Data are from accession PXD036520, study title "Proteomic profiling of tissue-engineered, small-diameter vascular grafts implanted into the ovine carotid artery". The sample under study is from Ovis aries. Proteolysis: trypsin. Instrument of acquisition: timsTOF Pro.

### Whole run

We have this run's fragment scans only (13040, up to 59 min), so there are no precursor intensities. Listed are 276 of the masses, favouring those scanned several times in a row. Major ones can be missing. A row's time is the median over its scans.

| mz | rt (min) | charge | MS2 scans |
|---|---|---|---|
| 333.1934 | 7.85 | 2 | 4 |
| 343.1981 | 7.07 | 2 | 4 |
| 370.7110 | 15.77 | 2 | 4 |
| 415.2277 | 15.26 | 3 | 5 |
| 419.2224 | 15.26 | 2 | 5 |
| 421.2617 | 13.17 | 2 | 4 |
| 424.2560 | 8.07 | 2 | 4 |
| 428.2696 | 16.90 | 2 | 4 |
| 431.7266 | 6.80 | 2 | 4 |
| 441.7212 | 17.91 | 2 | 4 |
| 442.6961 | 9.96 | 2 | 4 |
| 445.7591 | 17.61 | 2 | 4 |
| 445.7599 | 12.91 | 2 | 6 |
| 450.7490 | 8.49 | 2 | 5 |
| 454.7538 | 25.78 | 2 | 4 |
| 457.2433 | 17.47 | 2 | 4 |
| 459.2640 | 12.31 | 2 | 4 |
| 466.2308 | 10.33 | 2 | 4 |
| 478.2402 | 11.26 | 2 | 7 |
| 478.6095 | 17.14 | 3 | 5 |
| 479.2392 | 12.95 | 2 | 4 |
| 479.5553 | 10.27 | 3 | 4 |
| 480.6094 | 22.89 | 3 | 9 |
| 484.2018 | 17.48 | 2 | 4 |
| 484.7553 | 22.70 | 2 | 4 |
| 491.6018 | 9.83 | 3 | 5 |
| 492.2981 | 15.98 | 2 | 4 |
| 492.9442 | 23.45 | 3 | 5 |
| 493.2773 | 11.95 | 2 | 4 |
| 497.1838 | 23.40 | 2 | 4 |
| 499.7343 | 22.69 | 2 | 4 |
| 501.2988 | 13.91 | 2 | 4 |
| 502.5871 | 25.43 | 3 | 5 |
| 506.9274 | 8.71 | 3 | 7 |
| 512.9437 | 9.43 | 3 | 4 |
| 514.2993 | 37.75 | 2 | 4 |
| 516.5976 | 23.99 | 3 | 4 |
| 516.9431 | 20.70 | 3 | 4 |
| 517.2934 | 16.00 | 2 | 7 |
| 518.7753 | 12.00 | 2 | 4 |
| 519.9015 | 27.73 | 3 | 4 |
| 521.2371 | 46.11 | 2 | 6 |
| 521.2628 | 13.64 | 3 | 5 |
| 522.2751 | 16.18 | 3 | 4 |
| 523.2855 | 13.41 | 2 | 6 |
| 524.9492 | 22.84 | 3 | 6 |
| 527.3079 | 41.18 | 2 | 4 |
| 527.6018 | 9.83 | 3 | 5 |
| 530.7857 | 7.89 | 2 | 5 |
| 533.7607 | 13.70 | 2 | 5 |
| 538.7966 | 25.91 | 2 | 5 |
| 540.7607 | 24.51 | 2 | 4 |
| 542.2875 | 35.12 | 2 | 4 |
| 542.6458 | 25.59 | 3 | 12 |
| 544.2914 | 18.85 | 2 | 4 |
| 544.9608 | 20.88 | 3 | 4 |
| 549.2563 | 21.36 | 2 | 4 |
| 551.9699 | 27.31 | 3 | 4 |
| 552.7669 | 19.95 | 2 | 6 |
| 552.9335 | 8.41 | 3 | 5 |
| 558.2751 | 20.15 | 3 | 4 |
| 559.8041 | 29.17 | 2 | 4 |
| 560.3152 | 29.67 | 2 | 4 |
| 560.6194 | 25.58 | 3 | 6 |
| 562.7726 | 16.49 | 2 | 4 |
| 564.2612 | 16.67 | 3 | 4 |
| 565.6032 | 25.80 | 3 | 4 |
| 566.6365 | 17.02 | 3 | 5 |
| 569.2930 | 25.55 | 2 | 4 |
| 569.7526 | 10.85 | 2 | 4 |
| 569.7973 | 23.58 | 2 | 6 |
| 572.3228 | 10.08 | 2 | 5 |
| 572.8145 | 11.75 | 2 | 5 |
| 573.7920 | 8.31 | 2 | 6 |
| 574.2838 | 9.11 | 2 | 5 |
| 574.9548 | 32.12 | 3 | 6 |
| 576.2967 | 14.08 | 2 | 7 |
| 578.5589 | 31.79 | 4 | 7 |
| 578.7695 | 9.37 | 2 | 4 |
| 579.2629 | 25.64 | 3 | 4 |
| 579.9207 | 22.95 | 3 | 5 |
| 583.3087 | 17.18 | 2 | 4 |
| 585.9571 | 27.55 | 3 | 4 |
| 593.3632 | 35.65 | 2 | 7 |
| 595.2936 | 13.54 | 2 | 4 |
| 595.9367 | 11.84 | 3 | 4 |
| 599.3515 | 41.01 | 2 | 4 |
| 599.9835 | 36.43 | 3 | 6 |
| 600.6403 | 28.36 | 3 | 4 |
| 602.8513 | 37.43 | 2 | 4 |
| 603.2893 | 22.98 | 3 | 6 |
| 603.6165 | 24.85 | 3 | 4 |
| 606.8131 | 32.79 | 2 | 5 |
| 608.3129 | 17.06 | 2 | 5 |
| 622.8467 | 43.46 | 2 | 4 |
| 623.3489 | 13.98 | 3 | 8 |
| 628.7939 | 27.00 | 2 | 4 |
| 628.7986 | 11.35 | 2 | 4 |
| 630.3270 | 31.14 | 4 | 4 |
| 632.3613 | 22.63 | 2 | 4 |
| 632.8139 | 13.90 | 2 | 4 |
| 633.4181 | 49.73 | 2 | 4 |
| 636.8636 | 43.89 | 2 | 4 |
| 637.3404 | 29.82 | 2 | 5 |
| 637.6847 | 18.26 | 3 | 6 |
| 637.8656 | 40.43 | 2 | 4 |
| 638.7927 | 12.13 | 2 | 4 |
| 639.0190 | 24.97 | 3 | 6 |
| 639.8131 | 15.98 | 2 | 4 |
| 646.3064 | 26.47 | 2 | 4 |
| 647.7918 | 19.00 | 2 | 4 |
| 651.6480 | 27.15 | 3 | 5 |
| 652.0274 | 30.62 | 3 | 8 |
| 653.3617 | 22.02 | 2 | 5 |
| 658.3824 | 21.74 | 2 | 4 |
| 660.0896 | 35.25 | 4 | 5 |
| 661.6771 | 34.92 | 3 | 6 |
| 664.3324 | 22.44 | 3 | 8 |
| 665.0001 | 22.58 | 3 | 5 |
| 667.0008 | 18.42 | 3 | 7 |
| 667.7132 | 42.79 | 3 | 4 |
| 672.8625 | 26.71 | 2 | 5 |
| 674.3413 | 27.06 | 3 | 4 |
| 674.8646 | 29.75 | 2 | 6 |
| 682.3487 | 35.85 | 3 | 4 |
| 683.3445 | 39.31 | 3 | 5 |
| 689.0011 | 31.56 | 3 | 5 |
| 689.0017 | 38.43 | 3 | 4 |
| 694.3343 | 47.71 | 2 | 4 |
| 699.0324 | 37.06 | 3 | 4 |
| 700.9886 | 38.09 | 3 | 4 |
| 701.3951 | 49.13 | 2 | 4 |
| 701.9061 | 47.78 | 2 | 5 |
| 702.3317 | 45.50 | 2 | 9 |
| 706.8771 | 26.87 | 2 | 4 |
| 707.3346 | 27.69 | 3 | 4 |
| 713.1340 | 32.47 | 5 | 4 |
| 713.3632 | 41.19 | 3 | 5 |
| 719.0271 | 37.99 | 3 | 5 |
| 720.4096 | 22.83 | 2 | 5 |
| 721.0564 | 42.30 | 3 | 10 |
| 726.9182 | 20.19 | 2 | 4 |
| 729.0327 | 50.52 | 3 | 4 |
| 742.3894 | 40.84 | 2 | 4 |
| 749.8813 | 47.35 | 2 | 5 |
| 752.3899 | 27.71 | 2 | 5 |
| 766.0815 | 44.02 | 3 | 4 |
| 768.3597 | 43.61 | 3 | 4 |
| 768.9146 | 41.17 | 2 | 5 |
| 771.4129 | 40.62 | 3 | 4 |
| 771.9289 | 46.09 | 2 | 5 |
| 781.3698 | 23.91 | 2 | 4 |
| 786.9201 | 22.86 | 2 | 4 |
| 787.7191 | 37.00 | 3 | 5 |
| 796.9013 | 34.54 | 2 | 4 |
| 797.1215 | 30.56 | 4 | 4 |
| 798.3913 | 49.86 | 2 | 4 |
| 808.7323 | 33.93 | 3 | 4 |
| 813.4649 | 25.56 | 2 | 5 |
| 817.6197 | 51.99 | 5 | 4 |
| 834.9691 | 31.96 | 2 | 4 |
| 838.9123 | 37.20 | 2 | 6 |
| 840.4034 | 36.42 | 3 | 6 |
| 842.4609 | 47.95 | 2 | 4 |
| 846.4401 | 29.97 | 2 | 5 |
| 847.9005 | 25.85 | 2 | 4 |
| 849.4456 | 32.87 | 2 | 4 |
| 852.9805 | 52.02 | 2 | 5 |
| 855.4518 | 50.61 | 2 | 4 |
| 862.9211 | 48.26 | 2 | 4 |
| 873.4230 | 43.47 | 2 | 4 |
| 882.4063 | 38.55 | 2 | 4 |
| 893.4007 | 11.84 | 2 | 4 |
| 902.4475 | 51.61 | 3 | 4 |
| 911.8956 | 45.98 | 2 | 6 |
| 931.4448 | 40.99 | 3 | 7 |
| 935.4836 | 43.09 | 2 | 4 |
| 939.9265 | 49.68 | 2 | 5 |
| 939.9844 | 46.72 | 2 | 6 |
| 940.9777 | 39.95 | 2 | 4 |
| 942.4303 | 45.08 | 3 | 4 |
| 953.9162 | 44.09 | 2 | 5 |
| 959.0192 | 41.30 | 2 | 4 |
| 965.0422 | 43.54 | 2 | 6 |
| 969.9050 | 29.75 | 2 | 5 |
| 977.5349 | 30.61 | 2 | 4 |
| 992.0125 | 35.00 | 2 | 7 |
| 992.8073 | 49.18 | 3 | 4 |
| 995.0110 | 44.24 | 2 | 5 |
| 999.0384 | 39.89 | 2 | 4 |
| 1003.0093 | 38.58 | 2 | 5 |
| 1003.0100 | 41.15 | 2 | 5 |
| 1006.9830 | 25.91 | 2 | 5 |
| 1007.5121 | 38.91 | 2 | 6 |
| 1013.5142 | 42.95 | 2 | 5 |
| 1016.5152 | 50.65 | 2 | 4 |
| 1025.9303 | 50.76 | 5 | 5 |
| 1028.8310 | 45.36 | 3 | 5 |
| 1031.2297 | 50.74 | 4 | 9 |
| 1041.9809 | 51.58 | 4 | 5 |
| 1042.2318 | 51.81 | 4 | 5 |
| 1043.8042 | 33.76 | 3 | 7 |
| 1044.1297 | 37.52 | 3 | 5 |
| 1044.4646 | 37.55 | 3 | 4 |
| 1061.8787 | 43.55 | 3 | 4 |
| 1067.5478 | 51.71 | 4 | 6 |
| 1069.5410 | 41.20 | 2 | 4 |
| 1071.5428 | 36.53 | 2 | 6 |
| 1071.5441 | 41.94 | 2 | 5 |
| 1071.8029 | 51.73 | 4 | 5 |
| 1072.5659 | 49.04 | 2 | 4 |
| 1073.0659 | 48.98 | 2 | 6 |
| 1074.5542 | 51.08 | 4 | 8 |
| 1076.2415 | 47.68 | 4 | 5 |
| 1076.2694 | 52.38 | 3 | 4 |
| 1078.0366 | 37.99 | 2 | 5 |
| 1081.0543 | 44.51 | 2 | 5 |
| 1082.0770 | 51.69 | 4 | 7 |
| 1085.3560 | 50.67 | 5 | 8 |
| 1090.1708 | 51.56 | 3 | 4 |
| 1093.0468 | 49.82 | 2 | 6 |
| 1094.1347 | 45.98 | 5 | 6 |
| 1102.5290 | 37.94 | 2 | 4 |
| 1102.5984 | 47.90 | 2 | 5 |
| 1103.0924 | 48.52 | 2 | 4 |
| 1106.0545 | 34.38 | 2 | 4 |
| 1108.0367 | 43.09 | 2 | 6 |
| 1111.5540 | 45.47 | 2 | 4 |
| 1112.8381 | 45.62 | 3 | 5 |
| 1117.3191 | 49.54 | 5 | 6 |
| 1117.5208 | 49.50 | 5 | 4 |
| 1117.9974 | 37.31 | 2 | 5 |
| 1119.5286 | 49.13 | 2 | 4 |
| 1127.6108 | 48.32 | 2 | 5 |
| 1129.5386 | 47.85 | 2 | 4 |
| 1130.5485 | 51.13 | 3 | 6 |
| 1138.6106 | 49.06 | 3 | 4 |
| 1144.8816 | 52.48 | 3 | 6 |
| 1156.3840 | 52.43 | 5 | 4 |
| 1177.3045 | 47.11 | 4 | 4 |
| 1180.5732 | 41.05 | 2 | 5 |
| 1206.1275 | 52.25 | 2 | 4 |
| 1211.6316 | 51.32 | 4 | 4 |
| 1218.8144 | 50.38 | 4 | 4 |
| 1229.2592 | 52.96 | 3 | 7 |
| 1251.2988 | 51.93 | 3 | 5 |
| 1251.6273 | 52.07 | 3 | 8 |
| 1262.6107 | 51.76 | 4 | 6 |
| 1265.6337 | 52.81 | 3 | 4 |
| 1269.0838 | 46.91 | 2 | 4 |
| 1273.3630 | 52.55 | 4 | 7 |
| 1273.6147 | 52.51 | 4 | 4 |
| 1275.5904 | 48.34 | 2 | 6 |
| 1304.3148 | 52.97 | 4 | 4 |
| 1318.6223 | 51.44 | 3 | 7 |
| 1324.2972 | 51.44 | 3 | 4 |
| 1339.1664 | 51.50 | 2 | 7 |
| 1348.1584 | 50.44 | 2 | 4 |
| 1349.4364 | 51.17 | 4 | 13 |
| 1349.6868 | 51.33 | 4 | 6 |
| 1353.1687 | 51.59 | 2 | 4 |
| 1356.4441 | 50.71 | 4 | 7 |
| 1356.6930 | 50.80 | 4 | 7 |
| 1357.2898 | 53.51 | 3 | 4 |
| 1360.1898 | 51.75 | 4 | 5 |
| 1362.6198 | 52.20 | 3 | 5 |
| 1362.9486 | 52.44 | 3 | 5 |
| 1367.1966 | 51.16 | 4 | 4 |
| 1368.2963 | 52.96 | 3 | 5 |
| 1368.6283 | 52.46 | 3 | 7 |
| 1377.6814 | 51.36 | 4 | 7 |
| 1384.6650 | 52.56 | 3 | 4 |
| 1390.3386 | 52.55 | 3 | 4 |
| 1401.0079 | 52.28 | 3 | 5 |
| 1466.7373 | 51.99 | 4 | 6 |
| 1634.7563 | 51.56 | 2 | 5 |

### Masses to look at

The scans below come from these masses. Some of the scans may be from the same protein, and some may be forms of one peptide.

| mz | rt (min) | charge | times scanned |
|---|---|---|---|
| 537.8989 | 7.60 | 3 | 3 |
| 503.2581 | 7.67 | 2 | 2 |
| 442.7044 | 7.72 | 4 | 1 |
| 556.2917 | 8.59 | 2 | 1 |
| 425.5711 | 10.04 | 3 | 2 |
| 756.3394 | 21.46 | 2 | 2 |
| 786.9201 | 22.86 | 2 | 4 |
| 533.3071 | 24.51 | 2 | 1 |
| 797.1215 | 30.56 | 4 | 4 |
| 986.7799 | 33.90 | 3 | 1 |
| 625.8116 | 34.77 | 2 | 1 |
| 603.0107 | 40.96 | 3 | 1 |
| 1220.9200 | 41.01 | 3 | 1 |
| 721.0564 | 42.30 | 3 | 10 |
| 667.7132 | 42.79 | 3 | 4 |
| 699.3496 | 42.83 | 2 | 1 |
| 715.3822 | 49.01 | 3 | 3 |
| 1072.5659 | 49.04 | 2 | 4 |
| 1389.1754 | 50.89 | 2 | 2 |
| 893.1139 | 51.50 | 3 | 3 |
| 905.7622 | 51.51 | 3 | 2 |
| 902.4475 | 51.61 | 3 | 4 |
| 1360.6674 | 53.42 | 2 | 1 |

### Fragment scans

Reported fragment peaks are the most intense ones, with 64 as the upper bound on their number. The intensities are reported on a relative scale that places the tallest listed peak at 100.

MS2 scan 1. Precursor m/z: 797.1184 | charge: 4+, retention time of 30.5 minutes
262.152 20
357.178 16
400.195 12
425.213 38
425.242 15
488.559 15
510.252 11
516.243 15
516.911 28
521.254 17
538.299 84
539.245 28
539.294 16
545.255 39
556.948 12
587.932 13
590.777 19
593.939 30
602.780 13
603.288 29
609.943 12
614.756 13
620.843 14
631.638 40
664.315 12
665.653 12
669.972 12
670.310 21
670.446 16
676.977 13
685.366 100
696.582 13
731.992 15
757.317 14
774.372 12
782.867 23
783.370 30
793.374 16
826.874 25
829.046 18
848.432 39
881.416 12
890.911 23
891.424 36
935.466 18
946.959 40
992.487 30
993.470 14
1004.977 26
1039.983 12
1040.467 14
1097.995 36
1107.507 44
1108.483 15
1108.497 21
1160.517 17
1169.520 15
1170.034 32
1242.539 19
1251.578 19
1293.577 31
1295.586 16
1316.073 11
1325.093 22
Peptide: ARQPESEDKYGTTTSQLDADGSYFLYSR - very strong
Protein: Uncharacterized protein (A0AC11DIZ4)
Fragment assignments: 685.366: y(5), 538.299: y(4), 1107.507: y(9), 631.638: b(17) 3+, 946.959: b(17) 2+, 545.255: y(9)-H2O 2+, 848.432: y(6), 425.213: y(3), 1293.577: y(11), 783.370: b(14) 2+ isotope, 593.939: b(16) 3+, 992.487: y(8), 782.867: b(14) 2+, 670.310: b(18) 3+ isotope, 262.152: y(2), 1242.539: b(23)-NH3 2+, 935.466: y(7), 1160.517: y(10)-H2O, 521.254: b(9) 2+, 357.178: internal QLD, 731.992: b(20) 3+, 488.559: b(13) 3+, 1169.520: b(22) 2+, 602.780: b(10) 2+, 1039.983: b(19) 2+, 669.972: b(18) 3+, 881.416: b(16)-H2O 2+, 1316.073: b(24)-NH3 2+

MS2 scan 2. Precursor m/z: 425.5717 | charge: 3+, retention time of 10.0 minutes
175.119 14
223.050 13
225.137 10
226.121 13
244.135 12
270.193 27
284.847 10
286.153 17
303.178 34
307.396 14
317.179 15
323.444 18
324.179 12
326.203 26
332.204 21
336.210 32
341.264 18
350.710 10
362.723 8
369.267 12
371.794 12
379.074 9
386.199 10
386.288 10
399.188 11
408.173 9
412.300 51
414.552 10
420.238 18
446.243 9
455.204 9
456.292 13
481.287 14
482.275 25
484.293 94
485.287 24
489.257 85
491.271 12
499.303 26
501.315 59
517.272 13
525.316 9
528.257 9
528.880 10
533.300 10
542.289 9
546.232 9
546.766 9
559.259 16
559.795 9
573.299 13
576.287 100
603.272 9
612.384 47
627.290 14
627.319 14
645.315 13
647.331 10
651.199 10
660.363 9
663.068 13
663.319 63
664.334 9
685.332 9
Peptide: LRVDKSSWQR - very strong
Protein: Uncharacterized protein (A0AC11DIZ4)
Fragment assignments: 576.287: y(4), 484.293: b(4), 489.257: y(3), 663.319: y(5), 612.384: b(5), 303.178: y(2), 270.193: b(2), 499.303: internal RVDK, 341.264: a(3), 286.153: y(2)-NH3, 559.259: y(4)-NH3, 175.119: y(1), 645.315: y(5)-H2O, 456.292: a(4), 542.289: b(9)-NH3 2+

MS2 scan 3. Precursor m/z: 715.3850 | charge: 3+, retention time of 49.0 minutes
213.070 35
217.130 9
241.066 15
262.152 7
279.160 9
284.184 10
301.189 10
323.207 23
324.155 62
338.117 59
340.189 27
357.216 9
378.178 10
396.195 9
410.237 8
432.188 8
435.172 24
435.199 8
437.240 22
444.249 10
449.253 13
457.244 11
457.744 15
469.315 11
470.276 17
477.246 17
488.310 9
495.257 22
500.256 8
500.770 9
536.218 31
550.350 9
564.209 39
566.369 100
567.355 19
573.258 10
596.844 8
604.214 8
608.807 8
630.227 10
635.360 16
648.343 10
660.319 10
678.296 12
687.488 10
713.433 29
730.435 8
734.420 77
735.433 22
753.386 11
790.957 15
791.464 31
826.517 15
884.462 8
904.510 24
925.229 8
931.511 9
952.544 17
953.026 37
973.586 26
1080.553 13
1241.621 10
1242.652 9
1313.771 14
Peptide: C[Pyro-carbamidomethyl]PPPELPGGPSVFIFPPKPK - weak
Protein: Uncharacterized protein (A0AC11DIZ4), if the peptide is right
Fragment assignments: 566.369: y(5), 734.420: y(14) 2+, 324.155: internal PPE, 338.117: b(3), 564.209: b(5), 213.070: a(2), 536.218: a(5), 713.433: y(6), 340.189: internal PEL, 973.586: y(8), 435.172: b(4), 323.207: internal PPK, 437.240: internal PPEL, 495.257: internal PGGPSV, 470.276: internal FPPK, 952.544: y(18) 2+, 635.360: y(18) 3+, 826.517: y(7), 790.957: y(15) 2+, 241.066: b(2), 1313.771: y(12), 469.315: y(4), 357.216: y(6) 2+

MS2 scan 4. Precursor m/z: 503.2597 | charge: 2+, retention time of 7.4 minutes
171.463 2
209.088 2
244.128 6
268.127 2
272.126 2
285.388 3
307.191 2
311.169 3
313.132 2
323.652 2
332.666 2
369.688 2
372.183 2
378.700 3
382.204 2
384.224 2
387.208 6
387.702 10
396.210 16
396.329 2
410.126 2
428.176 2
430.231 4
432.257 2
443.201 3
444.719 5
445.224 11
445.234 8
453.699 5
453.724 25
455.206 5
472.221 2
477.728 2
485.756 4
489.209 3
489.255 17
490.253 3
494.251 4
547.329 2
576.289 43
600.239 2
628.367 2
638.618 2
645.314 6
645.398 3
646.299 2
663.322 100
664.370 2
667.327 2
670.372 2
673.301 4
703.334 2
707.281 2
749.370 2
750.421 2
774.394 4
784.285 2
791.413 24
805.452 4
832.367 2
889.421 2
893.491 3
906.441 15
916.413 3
Relative to scan 2, the neutral mass is about 269.19 Da lighter. Shared peaks include that scan's y(3), y(4) and y(5).
Peptide: VDKSSWQR - very strong
Protein: Uncharacterized protein (A0AC11DIZ4)
Fragment assignments: 663.322: y(5), 576.289: y(4), 453.724: y(7) 2+, 791.413: y(6), 489.255: y(3), 396.210: y(6) 2+, 906.441: y(7), 387.702: y(6)-NH3 2+, 387.208: y(6)-H2O 2+, 244.128: internal DK, 645.314: y(5)-H2O, 444.719: y(7)-H2O 2+, 494.251: p-H2O 2+, 774.394: y(6)-NH3, 430.231: b(4), 489.209: internal SSWQ, 646.299: y(5)-NH3, 323.652: y(5)-NH3 2+, 889.421: y(7)-NH3, 703.334: b(6)

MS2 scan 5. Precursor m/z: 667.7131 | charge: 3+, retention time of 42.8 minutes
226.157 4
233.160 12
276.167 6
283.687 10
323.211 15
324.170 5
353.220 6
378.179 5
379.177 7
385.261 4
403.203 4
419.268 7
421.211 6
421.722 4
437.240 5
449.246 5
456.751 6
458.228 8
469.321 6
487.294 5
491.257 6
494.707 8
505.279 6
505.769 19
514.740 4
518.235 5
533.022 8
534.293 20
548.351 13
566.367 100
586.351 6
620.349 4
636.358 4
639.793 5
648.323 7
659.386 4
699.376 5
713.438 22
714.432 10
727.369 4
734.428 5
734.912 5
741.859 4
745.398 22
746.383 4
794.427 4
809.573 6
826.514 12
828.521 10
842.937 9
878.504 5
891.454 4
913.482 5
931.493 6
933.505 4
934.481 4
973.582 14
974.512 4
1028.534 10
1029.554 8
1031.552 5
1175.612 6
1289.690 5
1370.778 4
Peptide: PPPELPGGPSVFIFPPKPK - very strong
Protein: Uncharacterized protein (A0AC11DIZ4)
Fragment assignments: 566.367: y(5), 713.438: y(6), 745.398: b(8), 534.293: b(5), 323.211: internal PPK, 973.582: y(8), 826.514: y(7), 1028.534: b(11), 283.687: y(5) 2+, 421.211: b(4), 1175.612: b(12), 469.321: y(4), 505.279: internal FIFP, 437.240: internal PPEL, 734.428: y(14) 2+, 487.294: y(8) 2+, 403.203: b(4)-H2O, 620.349: y(11)-NH3 2+, 1370.778: y(13), 226.157: y(2)-H2O, 727.369: b(8)-H2O

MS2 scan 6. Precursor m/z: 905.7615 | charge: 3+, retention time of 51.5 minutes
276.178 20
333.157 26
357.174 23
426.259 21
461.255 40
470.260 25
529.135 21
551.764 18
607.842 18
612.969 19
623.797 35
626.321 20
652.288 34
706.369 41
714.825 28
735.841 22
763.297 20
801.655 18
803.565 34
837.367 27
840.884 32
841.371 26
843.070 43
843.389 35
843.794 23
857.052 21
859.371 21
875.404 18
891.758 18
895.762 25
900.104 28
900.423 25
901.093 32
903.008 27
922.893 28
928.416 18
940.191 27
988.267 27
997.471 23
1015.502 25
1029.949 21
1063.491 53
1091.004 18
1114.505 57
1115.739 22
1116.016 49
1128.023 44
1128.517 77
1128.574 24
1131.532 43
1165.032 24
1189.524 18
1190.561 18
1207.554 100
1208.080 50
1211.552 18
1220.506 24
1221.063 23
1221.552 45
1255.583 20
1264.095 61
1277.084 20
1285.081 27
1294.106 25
Peptide: STLSVTC[Carbamidomethyl]LVTGFYPDYIAVEWQK with a calcium ion in place of two protons (+37.947 Da) (unlocalised) - very weak
Protein: Uncharacterized protein (A0AC11DIZ4), if the peptide is right
Fragment assignments: 1207.554: y(20) 2+, 1264.095: y(21) 2+, 1114.505: y(18) 2+, 843.070: y(21) 3+, 461.255: y(3), 470.260: b(5)-H2O, 1255.583: y(21)-NH3 2+, 1189.524: y(9)

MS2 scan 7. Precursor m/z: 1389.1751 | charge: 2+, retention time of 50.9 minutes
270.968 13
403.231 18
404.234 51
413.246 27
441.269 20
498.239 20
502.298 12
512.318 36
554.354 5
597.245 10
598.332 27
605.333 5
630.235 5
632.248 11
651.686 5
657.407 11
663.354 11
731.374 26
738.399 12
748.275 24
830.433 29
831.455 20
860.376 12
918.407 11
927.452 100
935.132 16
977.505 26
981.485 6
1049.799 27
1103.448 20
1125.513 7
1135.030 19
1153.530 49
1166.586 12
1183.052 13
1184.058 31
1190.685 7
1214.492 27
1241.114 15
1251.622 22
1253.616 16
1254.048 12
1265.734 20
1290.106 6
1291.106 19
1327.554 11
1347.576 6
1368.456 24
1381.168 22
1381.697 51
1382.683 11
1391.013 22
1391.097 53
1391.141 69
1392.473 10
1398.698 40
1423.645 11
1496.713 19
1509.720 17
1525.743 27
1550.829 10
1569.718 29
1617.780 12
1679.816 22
Peptide: VVVDVGQDDPEVQFSWFVDNVEVR - strong
Protein: Uncharacterized protein (A0AC11DIZ4)
Fragment assignments: 927.452: b(9), 1153.530: b(11), 512.318: b(5), 830.433: y(7), 413.246: b(4), 1525.743: y(12), 598.332: y(5)-H2O, 731.374: y(6), 977.505: y(8), 403.231: y(3), 1509.720: b(14)-H2O, 1183.052: y(20) 2+, 502.298: y(4), 1290.106: y(22) 2+

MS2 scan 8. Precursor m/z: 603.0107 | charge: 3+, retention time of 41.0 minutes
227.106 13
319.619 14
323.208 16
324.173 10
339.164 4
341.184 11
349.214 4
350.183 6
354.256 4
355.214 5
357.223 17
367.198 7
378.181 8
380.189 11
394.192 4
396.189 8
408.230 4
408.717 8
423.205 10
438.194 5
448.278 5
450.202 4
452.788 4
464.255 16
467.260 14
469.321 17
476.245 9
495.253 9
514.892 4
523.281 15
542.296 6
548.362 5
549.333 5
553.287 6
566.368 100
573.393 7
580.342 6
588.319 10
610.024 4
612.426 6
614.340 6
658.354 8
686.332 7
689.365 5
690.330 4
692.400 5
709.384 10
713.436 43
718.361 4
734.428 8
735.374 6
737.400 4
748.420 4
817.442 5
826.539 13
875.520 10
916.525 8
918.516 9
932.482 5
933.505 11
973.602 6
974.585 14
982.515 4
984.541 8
Against scan 5, this peptide measures about 194.11 Da lighter. Recurring here: that scan's y(4), y(5), y(6), y(8) and y(14) 2+. Shifted by that mass: that scan's b(4) to 227.106 (b(2) here).
Peptide: PELPGGPSVFIFPPKPK - very strong
Protein: Uncharacterized protein (A0AC11DIZ4)
Fragment assignments: 566.368: y(5), 713.436: y(6), 469.321: y(4), 357.223: y(6) 2+, 323.208: internal PPK, 826.539: y(7), 227.106: b(2), 341.184: internal GPSV, 476.245: b(5)-H2O, 734.428: y(14) 2+, 396.189: internal PGGPS, 973.602: y(8), 735.374: b(8), 580.342: y(10) 2+, 549.333: y(5)-NH3, 354.256: y(3)-H2O, 408.230: internal FIF

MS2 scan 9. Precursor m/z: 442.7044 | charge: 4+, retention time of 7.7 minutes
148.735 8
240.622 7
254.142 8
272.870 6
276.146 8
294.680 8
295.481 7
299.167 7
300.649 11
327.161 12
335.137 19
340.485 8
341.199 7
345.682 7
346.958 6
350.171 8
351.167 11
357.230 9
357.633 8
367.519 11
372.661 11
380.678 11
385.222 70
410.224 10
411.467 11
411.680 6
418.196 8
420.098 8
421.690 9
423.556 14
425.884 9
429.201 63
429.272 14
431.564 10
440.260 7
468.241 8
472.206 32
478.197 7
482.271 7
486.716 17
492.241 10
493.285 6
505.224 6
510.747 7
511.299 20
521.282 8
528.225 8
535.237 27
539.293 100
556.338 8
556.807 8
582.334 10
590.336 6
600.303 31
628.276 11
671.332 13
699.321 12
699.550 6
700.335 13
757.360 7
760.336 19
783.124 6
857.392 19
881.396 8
Peptide: RVEPGC[Carbamidomethyl]PDPC[Carbamidomethyl]KHC[Carbamidomethyl]R - very strong
Protein: Uncharacterized protein (A0AC11DIZ4)
Fragment assignments: 539.293: b(5), 385.222: b(3), 429.201: y(6) 2+, 472.206: y(3), 600.303: y(4), 535.237: y(8) 2+, 511.299: a(5), 760.336: y(5), 857.392: y(6), 486.716: y(7) 2+, 671.332: a(6), 699.321: b(6), 380.678: y(5) 2+, 357.230: a(3), 521.282: b(5)-H2O, 350.171: b(6) 2+, 478.197: y(7)-NH3 2+, 482.271: b(4)

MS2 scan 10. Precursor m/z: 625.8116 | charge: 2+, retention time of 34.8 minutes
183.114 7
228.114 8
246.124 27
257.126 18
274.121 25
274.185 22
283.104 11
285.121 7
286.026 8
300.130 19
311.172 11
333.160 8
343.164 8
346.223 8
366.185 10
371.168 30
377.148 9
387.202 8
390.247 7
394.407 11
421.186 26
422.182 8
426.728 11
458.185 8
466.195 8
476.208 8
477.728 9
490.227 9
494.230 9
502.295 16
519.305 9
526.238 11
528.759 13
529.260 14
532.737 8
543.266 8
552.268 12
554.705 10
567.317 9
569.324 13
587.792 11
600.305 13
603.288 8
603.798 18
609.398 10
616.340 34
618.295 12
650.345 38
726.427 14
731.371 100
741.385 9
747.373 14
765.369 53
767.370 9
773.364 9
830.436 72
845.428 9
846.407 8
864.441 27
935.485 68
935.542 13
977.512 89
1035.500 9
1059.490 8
Against scan 7, this peptide measures about 1526.73 Da lighter. Recurring here: that scan's y(4), y(6), y(7) and y(8).
Peptide: SWFVDNVEVR - very strong
Protein: Uncharacterized protein (A0AC11DIZ4)
Fragment assignments: 731.371: y(6), 977.512: y(8), 830.436: y(7), 616.340: y(5), 246.124: a(2), 421.186: b(3), 274.121: b(2), 274.185: y(2), 502.295: y(4), 366.185: y(6) 2+, 458.185: internal DNVE, 1059.490: b(9)-NH3

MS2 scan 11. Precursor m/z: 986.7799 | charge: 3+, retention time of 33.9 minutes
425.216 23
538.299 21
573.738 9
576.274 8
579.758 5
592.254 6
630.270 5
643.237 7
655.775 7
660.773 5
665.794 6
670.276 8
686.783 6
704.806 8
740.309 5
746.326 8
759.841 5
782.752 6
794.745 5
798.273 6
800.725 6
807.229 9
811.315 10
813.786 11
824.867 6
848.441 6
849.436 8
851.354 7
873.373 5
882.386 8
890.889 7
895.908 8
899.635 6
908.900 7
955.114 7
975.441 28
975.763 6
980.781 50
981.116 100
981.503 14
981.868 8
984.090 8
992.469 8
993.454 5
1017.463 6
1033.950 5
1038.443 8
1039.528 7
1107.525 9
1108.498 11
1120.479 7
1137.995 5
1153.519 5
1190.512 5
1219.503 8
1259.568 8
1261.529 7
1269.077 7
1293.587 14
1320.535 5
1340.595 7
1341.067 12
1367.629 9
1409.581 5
Compared with scan 1, this peptide measures about 227.13 Da lighter. Shared peaks include scan 1's y(3), y(4), y(6), y(8), y(9) and y(11).
Peptide: QPESEDKYGTTTSQLDADGSYFLYSR - strong
Protein: Uncharacterized protein (A0AC11DIZ4)
Fragment assignments: 981.116: p-NH3 3+, 980.781: p-H2O 3+, 975.441: y(8)-NH3, 425.216: y(3), 538.299: y(4), 1293.587: y(11), 1107.525: y(9), 992.469: y(8), 882.386: b(16)-NH3 2+, 1219.503: b(11)-NH3, 890.889: b(16) 2+, 1340.595: b(24)-NH3 2+, 824.867: b(15)-NH3 2+, 848.441: y(6), 660.773: b(12)-NH3 2+, 1320.535: b(12)-NH3

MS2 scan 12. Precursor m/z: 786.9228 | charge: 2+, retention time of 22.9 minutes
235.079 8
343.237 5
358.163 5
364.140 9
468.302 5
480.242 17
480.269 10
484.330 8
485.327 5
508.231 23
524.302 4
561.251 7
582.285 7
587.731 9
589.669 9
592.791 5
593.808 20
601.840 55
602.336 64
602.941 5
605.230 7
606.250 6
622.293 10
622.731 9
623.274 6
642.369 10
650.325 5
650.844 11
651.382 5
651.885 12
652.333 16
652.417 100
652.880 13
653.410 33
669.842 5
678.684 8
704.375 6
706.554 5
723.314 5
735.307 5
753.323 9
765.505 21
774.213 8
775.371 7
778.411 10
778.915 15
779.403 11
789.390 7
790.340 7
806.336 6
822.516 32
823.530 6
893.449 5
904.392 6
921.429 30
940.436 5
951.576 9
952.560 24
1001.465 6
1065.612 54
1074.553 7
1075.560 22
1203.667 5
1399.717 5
Peptide: C[Pyro-carbamidomethyl]KVHNEGLPAPIVR - moderate
Protein: Uncharacterized protein (A0AC11DIZ4), if the peptide is right
Fragment assignments: 652.417: y(6), 602.336: y(11) 2+ isotope, 601.840: y(11) 2+, 1065.612: y(10), 822.516: y(8), 921.429: b(8), 508.231: b(4), 765.505: y(7), 480.242: a(4), 778.915: p-NH3 2+ isotope, 778.411: p-NH3 2+, 642.369: y(12)-H2O 2+, 951.576: y(9), 484.330: y(4), 790.340: b(7)-H2O, 904.392: b(8)-NH3, 1001.465: b(9)-NH3, 650.325: b(12) 2+, 651.382: y(12) 2+, 524.302: y(10)-H2O 2+

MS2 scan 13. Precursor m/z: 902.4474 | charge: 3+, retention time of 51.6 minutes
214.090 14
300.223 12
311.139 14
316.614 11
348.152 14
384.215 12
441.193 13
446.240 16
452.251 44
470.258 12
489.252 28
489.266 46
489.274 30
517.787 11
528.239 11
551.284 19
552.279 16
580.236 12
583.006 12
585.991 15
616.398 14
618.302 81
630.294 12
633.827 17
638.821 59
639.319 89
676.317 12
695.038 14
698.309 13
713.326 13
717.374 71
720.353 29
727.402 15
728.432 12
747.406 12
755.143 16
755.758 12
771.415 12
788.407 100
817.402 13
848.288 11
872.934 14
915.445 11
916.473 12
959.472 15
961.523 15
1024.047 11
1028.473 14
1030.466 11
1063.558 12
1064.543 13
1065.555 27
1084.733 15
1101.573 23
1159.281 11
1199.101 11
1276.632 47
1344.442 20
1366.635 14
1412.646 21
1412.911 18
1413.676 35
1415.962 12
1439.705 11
Peptide: STLSVTC[Carbamidomethyl]LVTGFYPDYIAVEWQR - strong
Protein: Uncharacterized protein (A0AC11DIZ4)
Fragment assignments: 788.407: y(6), 639.319: y(10) 2+ isotope, 618.302: y(4), 717.374: y(5), 638.821: y(10) 2+, 1276.632: y(10), 720.353: y(11) 2+, 489.252: y(3), 1101.573: b(11)-H2O, 872.934: y(14) 2+, 1064.543: y(8), 470.258: b(5)-H2O, 1439.705: y(11)

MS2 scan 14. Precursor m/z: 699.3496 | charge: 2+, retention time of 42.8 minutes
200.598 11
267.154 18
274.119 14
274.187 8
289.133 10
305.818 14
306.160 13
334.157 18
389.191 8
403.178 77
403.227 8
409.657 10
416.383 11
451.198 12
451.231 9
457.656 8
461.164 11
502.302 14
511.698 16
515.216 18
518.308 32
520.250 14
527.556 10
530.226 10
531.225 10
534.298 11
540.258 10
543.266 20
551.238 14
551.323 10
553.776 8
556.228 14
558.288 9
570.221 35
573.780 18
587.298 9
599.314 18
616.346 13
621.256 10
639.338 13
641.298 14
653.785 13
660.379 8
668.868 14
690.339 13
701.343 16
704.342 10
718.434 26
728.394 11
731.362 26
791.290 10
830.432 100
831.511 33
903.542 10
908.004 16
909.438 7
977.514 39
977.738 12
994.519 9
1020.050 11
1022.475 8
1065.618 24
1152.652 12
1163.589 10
Relative to scan 10, this peptide measures about 147.08 Da heavier. Recurring here: scan 10's y(2), y(4), y(5), y(6), y(7) and y(8).
Peptide: FSWFVDNVEVR - very strong
Protein: Uncharacterized protein (A0AC11DIZ4)
Fragment assignments: 830.432: y(7), 403.178: b(3)-H2O, 977.514: y(8), 731.362: y(6), 573.780: y(9)-NH3 2+, 599.314: y(5)-NH3, 502.302: y(4), 616.346: y(5), 690.339: p-H2O 2+, 1163.589: y(9), 403.227: y(3), 274.187: y(2)

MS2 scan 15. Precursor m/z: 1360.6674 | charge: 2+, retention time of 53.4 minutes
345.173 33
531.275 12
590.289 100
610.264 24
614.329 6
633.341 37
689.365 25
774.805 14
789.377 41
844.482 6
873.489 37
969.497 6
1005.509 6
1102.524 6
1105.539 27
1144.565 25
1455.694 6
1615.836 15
Peptide: [Carbamyl]-STLSVTC[Carbamidomethyl]LVTGFYPDYIAVEWQK - very weak
Protein: Uncharacterized protein (A0AC11DIZ4), if the peptide is right
Fragment assignments: 590.289: y(4), 873.489: y(7), 345.173: b(3), 1105.539: b(10), 1144.565: b(11)-H2O, 689.365: y(5), 531.275: b(5)

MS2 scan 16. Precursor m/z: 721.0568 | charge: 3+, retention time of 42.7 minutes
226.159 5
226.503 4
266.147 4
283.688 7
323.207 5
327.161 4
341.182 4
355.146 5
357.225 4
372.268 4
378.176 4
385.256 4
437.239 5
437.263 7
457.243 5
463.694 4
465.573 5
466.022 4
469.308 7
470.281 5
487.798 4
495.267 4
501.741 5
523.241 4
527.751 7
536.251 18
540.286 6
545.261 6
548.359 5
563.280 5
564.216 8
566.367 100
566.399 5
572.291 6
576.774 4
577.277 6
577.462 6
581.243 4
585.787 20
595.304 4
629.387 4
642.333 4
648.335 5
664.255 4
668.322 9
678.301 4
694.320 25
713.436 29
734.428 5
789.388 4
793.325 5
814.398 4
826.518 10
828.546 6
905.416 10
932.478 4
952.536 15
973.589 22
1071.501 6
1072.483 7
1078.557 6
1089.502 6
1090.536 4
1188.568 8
Relative to scan 5, the neutral mass is about 160.03 Da heavier. Recurring here: that scan's y(4), y(5), y(5) 2+, y(6), y(7), y(8) and y(14) 2+. Shifted by that mass: scan 5's b(4) to 581.243 (b(5) here), b(5) to 694.320 (b(6) here), b(8) to 905.416 (b(9) here), b(11) to 1188.568 (b(12) here).
Peptide: C[Carbamidomethyl]PPPELPGGPSVFIFPPKPK - very strong
Protein: Uncharacterized protein (A0AC11DIZ4)
Fragment assignments: 566.367: y(5), 713.436: y(6), 694.320: b(6), 973.589: y(8), 952.536: y(18) 2+, 826.518: y(7), 905.416: b(9), 1188.568: b(12), 469.308: y(4), 283.688: y(5) 2+, 1071.501: b(11)-H2O, 1089.502: b(11), 734.428: y(14) 2+, 437.239: internal PPEL, 470.281: internal FPPK, 355.146: b(3), 323.207: internal PPK, 341.182: internal GPSV, 581.243: b(5), 357.225: y(6) 2+, 372.268: y(3)

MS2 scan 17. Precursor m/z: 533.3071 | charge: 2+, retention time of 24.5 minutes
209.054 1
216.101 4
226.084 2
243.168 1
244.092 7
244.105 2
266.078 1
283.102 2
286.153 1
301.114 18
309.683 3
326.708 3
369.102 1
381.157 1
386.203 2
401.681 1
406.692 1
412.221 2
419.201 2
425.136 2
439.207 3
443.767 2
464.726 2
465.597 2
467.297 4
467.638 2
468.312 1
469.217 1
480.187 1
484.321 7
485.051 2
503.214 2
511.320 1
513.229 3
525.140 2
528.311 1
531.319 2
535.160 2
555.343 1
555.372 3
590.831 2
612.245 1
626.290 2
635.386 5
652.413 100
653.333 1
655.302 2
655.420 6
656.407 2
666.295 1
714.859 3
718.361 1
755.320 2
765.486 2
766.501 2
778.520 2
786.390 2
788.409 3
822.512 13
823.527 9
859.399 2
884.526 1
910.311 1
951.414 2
Peptide: NEGLPAPIVR - very strong
Protein: Uncharacterized protein (A0AC11DIZ4)
Fragment assignments: 652.413: y(6), 301.114: b(3), 822.512: y(8), 244.092: b(2), 484.321: y(4), 635.386: y(6)-NH3, 467.297: y(4)-NH3, 216.101: a(2), 555.372: y(5), 326.708: y(6) 2+, 283.102: b(3)-H2O, 765.486: y(7), 226.084: b(2)-H2O

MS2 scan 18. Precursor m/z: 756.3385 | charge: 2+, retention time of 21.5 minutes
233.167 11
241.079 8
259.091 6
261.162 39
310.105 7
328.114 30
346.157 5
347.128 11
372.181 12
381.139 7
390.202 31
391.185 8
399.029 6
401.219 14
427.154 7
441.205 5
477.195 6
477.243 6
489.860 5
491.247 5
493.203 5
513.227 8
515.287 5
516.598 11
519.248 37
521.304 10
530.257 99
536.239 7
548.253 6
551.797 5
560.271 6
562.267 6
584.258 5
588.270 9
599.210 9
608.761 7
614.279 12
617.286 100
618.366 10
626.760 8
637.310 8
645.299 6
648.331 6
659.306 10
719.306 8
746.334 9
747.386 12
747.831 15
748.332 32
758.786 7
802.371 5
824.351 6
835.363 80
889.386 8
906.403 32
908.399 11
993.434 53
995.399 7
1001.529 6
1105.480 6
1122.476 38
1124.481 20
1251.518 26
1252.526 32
Peptide: FLEESASMSPEER - very strong
Protein: Uncharacterized protein (UCHL3, A0AC11EER2)
Fragment assignments: 617.286: y(5), 530.257: y(4), 835.363: y(7), 993.434: y(9), 261.162: b(2), 1122.476: y(10), 519.248: b(4), 748.332: y(6), 906.403: y(8), 1252.526: y(11) isotope, 390.202: b(3), 1251.518: y(11), 747.831: p-NH3 2+, 233.167: a(2), 659.306: b(6)-H2O, 746.334: b(7)-H2O, 588.270: b(5)-H2O, 513.227: y(4)-NH3, 259.091: internal EE

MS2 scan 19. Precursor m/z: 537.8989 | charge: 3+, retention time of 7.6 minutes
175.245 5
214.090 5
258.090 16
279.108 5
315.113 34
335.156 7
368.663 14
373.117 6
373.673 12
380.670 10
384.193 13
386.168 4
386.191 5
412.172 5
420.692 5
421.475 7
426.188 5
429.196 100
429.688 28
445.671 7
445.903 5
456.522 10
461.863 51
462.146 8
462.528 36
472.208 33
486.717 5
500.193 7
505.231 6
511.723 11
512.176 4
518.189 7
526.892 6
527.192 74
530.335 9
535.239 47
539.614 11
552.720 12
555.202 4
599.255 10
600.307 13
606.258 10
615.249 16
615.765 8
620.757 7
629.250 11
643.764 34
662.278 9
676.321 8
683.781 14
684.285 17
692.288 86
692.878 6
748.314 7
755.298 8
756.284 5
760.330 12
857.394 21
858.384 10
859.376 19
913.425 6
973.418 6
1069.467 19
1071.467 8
Against scan 9, this peptide measures about 156.11 Da lighter. Recurring here: scan 9's y(3), y(4), y(5), y(5) 2+, y(6), y(6) 2+, y(7) 2+ and y(8) 2+.
Peptide: VEPGC[Carbamidomethyl]PDPC[Carbamidomethyl]KHC[Carbamidomethyl]R - very strong
Protein: Uncharacterized protein (A0AC11DIZ4)
Fragment assignments: 429.196: y(6) 2+, 692.288: y(11) 2+, 527.192: internal PGC[Carbamidomethyl]PD, 461.863: y(11) 3+, 535.239: y(8) 2+, 315.113: internal PGC[Carbamidomethyl], 643.764: y(10) 2+, 472.208: y(3), 857.394: y(6), 1069.467: y(8), 684.285: y(11)-NH3 2+ isotope, 258.090: internal C[Carbamidomethyl]P, 615.249: y(9) 2+, 683.781: y(11)-NH3 2+, 600.307: y(4), 760.330: y(5), 606.258: y(9)-H2O 2+, 380.670: y(5) 2+, 755.298: b(7), 335.156: y(2), 373.117: internal C[Carbamidomethyl]PD, 420.692: y(6)-NH3 2+, 486.717: y(7) 2+

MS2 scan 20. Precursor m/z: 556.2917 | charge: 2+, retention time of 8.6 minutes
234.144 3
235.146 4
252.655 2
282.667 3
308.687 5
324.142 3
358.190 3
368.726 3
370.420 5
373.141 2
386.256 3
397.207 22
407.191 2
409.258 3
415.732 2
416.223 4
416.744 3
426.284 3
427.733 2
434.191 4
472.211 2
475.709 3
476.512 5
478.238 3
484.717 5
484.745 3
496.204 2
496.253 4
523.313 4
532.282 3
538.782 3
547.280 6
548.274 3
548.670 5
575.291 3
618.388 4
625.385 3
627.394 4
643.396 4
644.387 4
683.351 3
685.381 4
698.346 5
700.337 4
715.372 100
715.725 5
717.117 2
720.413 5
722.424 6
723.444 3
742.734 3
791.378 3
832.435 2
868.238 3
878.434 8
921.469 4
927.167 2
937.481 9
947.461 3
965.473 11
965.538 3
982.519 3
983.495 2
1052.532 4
Peptide: RVGISSDYSK - very strong
Protein: Uncharacterized protein (A0AC11DIZ4)
Fragment assignments: 715.372: b(7), 397.207: y(3), 965.473: b(9), 878.434: b(8), 547.280: p-H2O 2+, 698.346: b(7)-NH3, 426.284: b(4), 947.461: b(9)-H2O, 409.258: b(4)-NH3, 358.190: b(7) 2+, 234.144: y(2), 478.238: y(9) 2+

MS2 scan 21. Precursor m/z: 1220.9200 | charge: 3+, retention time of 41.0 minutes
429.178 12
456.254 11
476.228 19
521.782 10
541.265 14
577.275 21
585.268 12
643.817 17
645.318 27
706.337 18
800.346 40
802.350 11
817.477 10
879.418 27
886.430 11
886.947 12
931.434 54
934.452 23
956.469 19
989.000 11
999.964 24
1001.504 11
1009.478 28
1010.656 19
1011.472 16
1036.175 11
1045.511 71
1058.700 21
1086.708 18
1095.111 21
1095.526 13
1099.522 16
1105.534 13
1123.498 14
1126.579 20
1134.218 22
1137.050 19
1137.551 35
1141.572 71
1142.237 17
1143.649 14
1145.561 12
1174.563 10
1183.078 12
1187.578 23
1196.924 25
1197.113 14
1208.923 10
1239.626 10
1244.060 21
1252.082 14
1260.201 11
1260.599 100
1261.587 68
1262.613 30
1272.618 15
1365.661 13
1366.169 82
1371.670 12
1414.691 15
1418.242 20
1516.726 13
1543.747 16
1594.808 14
Peptide: VGGNKPAGGDFGEVLNSTASASATTTEPLPEQTQESL - weak
Protein: Uncharacterized protein (JEQ12_019401, A0A6P7ECJ9), if the peptide is right
Fragment assignments: 1260.599: b(27) 2+, 1141.572: y(10), 931.434: y(8), 1137.551: b(25)-NH3 2+ isotope, 999.964: b(22)-H2O 2+, 1187.578: b(26)-NH3 2+, 577.275: y(5), 476.228: y(4), 956.469: b(21)-H2O 2+, 1137.050: b(25)-NH3 2+, 1252.082: b(27)-NH3 2+, 1365.661: b(29) 2+, 585.268: b(13)-NH3 2+, 1145.561: b(25) 2+, 1371.670: y(12), 456.254: b(5), 886.430: b(19) 2+

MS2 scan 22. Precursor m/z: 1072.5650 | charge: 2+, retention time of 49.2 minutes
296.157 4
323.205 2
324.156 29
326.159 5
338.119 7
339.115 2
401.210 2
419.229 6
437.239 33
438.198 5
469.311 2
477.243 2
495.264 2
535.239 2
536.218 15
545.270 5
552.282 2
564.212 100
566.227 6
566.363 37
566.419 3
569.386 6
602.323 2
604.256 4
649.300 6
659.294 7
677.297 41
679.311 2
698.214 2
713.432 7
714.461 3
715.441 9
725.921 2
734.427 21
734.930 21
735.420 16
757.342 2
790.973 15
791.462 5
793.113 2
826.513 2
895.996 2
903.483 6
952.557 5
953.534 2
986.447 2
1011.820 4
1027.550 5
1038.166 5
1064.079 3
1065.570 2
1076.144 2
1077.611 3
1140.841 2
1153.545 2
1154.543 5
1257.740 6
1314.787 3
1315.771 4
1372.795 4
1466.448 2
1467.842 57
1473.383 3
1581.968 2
Peptide: C[Pyro-carbamidomethyl]PPPELPGGPSVFIFPPKPK - weak
Protein: Uncharacterized protein (A0AC11DIZ4), if the peptide is right
Fragment assignments: 564.212: b(5), 1467.842: y(14), 677.297: b(6), 566.363: y(5), 437.239: internal PPEL, 324.156: internal PPE, 734.427: y(14) 2+, 734.930: y(14) 2+ isotope, 536.218: a(5), 790.973: y(15) 2+, 338.119: b(3), 659.294: b(6)-H2O, 713.432: y(6), 649.300: a(6), 1153.545: b(12)-H2O, 826.513: y(7), 469.311: y(4), 725.921: y(14)-NH3 2+

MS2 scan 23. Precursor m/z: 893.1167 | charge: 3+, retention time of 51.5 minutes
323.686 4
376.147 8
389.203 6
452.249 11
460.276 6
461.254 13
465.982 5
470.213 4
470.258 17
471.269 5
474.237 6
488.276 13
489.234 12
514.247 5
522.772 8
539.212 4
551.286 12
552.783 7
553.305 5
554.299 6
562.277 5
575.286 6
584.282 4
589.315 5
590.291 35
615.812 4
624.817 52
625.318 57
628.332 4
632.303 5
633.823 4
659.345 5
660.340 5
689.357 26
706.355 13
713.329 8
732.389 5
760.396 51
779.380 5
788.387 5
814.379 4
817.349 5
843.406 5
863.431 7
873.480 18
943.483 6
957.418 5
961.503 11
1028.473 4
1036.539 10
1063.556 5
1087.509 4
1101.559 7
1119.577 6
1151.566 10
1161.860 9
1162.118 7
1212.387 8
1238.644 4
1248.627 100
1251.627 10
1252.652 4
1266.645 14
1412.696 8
Peptide: STLSVTC[Carbamidomethyl]LVTGFYPDYIAVEWQK - very strong
Protein: Uncharacterized protein (A0AC11DIZ4)
Fragment assignments: 1248.627: y(10), 625.318: y(10) 2+ isotope, 624.817: y(10) 2+, 760.396: y(6), 590.291: y(4), 689.357: y(5), 873.480: y(7), 470.258: b(5)-H2O, 1266.645: b(12), 461.254: y(3), 706.355: y(11) 2+, 488.276: b(5), 489.234: internal PDYI, 961.503: b(9), 1036.539: y(8), 1151.566: y(9), 1101.559: b(11)-H2O, 389.203: b(4), 460.276: a(5), 1119.577: b(11), 943.483: b(9)-H2O, 474.237: internal VTC[Carbamidomethyl]L, 589.315: b(6), 615.812: y(10)-H2O 2+, 539.212: internal YPDY, 1238.644: a(12)

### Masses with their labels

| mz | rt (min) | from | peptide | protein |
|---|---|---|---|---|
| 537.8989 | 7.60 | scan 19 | VEPGC[Carbamidomethyl]PDPC[Carbamidomethyl]KHC[Carbamidomethyl]R | Uncharacterized protein (A0AC11DIZ4) |
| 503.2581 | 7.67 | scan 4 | VDKSSWQR | Uncharacterized protein (A0AC11DIZ4) |
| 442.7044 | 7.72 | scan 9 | RVEPGC[Carbamidomethyl]PDPC[Carbamidomethyl]KHC[Carbamidomethyl]R | Uncharacterized protein (A0AC11DIZ4) |
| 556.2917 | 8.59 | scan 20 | RVGISSDYSK | Uncharacterized protein (A0AC11DIZ4) |
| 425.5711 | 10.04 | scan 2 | LRVDKSSWQR | Uncharacterized protein (A0AC11DIZ4) |
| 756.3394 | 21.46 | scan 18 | FLEESASMSPEER | UCHL3 |
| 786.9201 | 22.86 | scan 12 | C[Pyro-carbamidomethyl]KVHNEGLPAPIVR (uncertain) | Uncharacterized protein (A0AC11DIZ4), if the peptide is right |
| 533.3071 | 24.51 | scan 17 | NEGLPAPIVR | Uncharacterized protein (A0AC11DIZ4) |
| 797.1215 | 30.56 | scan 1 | ARQPESEDKYGTTTSQLDADGSYFLYSR | Uncharacterized protein (A0AC11DIZ4) |
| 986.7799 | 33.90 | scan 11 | QPESEDKYGTTTSQLDADGSYFLYSR | Uncharacterized protein (A0AC11DIZ4) |
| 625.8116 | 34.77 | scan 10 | SWFVDNVEVR | Uncharacterized protein (A0AC11DIZ4) |
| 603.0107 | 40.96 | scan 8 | PELPGGPSVFIFPPKPK | Uncharacterized protein (A0AC11DIZ4) |
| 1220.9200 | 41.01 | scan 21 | VGGNKPAGGDFGEVLNSTASASATTTEPLPEQTQESL (uncertain) | Uncharacterized protein (A0A6P7ECJ9), if the peptide is right |
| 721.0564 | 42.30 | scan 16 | C[Carbamidomethyl]PPPELPGGPSVFIFPPKPK | Uncharacterized protein (A0AC11DIZ4) |
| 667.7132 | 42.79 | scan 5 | PPPELPGGPSVFIFPPKPK | Uncharacterized protein (A0AC11DIZ4) |
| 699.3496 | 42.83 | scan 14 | FSWFVDNVEVR | Uncharacterized protein (A0AC11DIZ4) |
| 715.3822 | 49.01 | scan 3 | C[Pyro-carbamidomethyl]PPPELPGGPSVFIFPPKPK (only a guess) | Uncharacterized protein (A0AC11DIZ4), if the peptide is right |
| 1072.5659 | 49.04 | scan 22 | C[Pyro-carbamidomethyl]PPPELPGGPSVFIFPPKPK (only a guess) | Uncharacterized protein (A0AC11DIZ4), if the peptide is right |
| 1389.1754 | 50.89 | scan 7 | VVVDVGQDDPEVQFSWFVDNVEVR | Uncharacterized protein (A0AC11DIZ4) |
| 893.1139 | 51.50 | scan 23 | STLSVTC[Carbamidomethyl]LVTGFYPDYIAVEWQK | Uncharacterized protein (A0AC11DIZ4) |
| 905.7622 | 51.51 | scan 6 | STLSVTC[Carbamidomethyl]LVTGFYPDYIAVEWQK + a calcium ion in place of two protons (+37.947 Da) (site open) (only a guess) | Uncharacterized protein (A0AC11DIZ4), if the peptide is right |
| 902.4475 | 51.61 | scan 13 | STLSVTC[Carbamidomethyl]LVTGFYPDYIAVEWQR | Uncharacterized protein (A0AC11DIZ4) |
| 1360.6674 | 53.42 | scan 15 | [Carbamyl]-STLSVTC[Carbamidomethyl]LVTGFYPDYIAVEWQK (only a guess) | Uncharacterized protein (A0AC11DIZ4), if the peptide is right |

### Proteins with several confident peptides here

- Scans 1, 2, 4, 5, 7, 8, 9, 10, 11, 13, 14, 16, 17, 19, 20 and 23: 16 peptides of Uncharacterized protein (A0AC11DIZ4). These scans cover residues 65-98, 112-135, 175-184, 211-233, 236-261, 394-403 and 536-596 of its 624 residues. Scans 3, 6, 12, 15 and 22 may belong here too.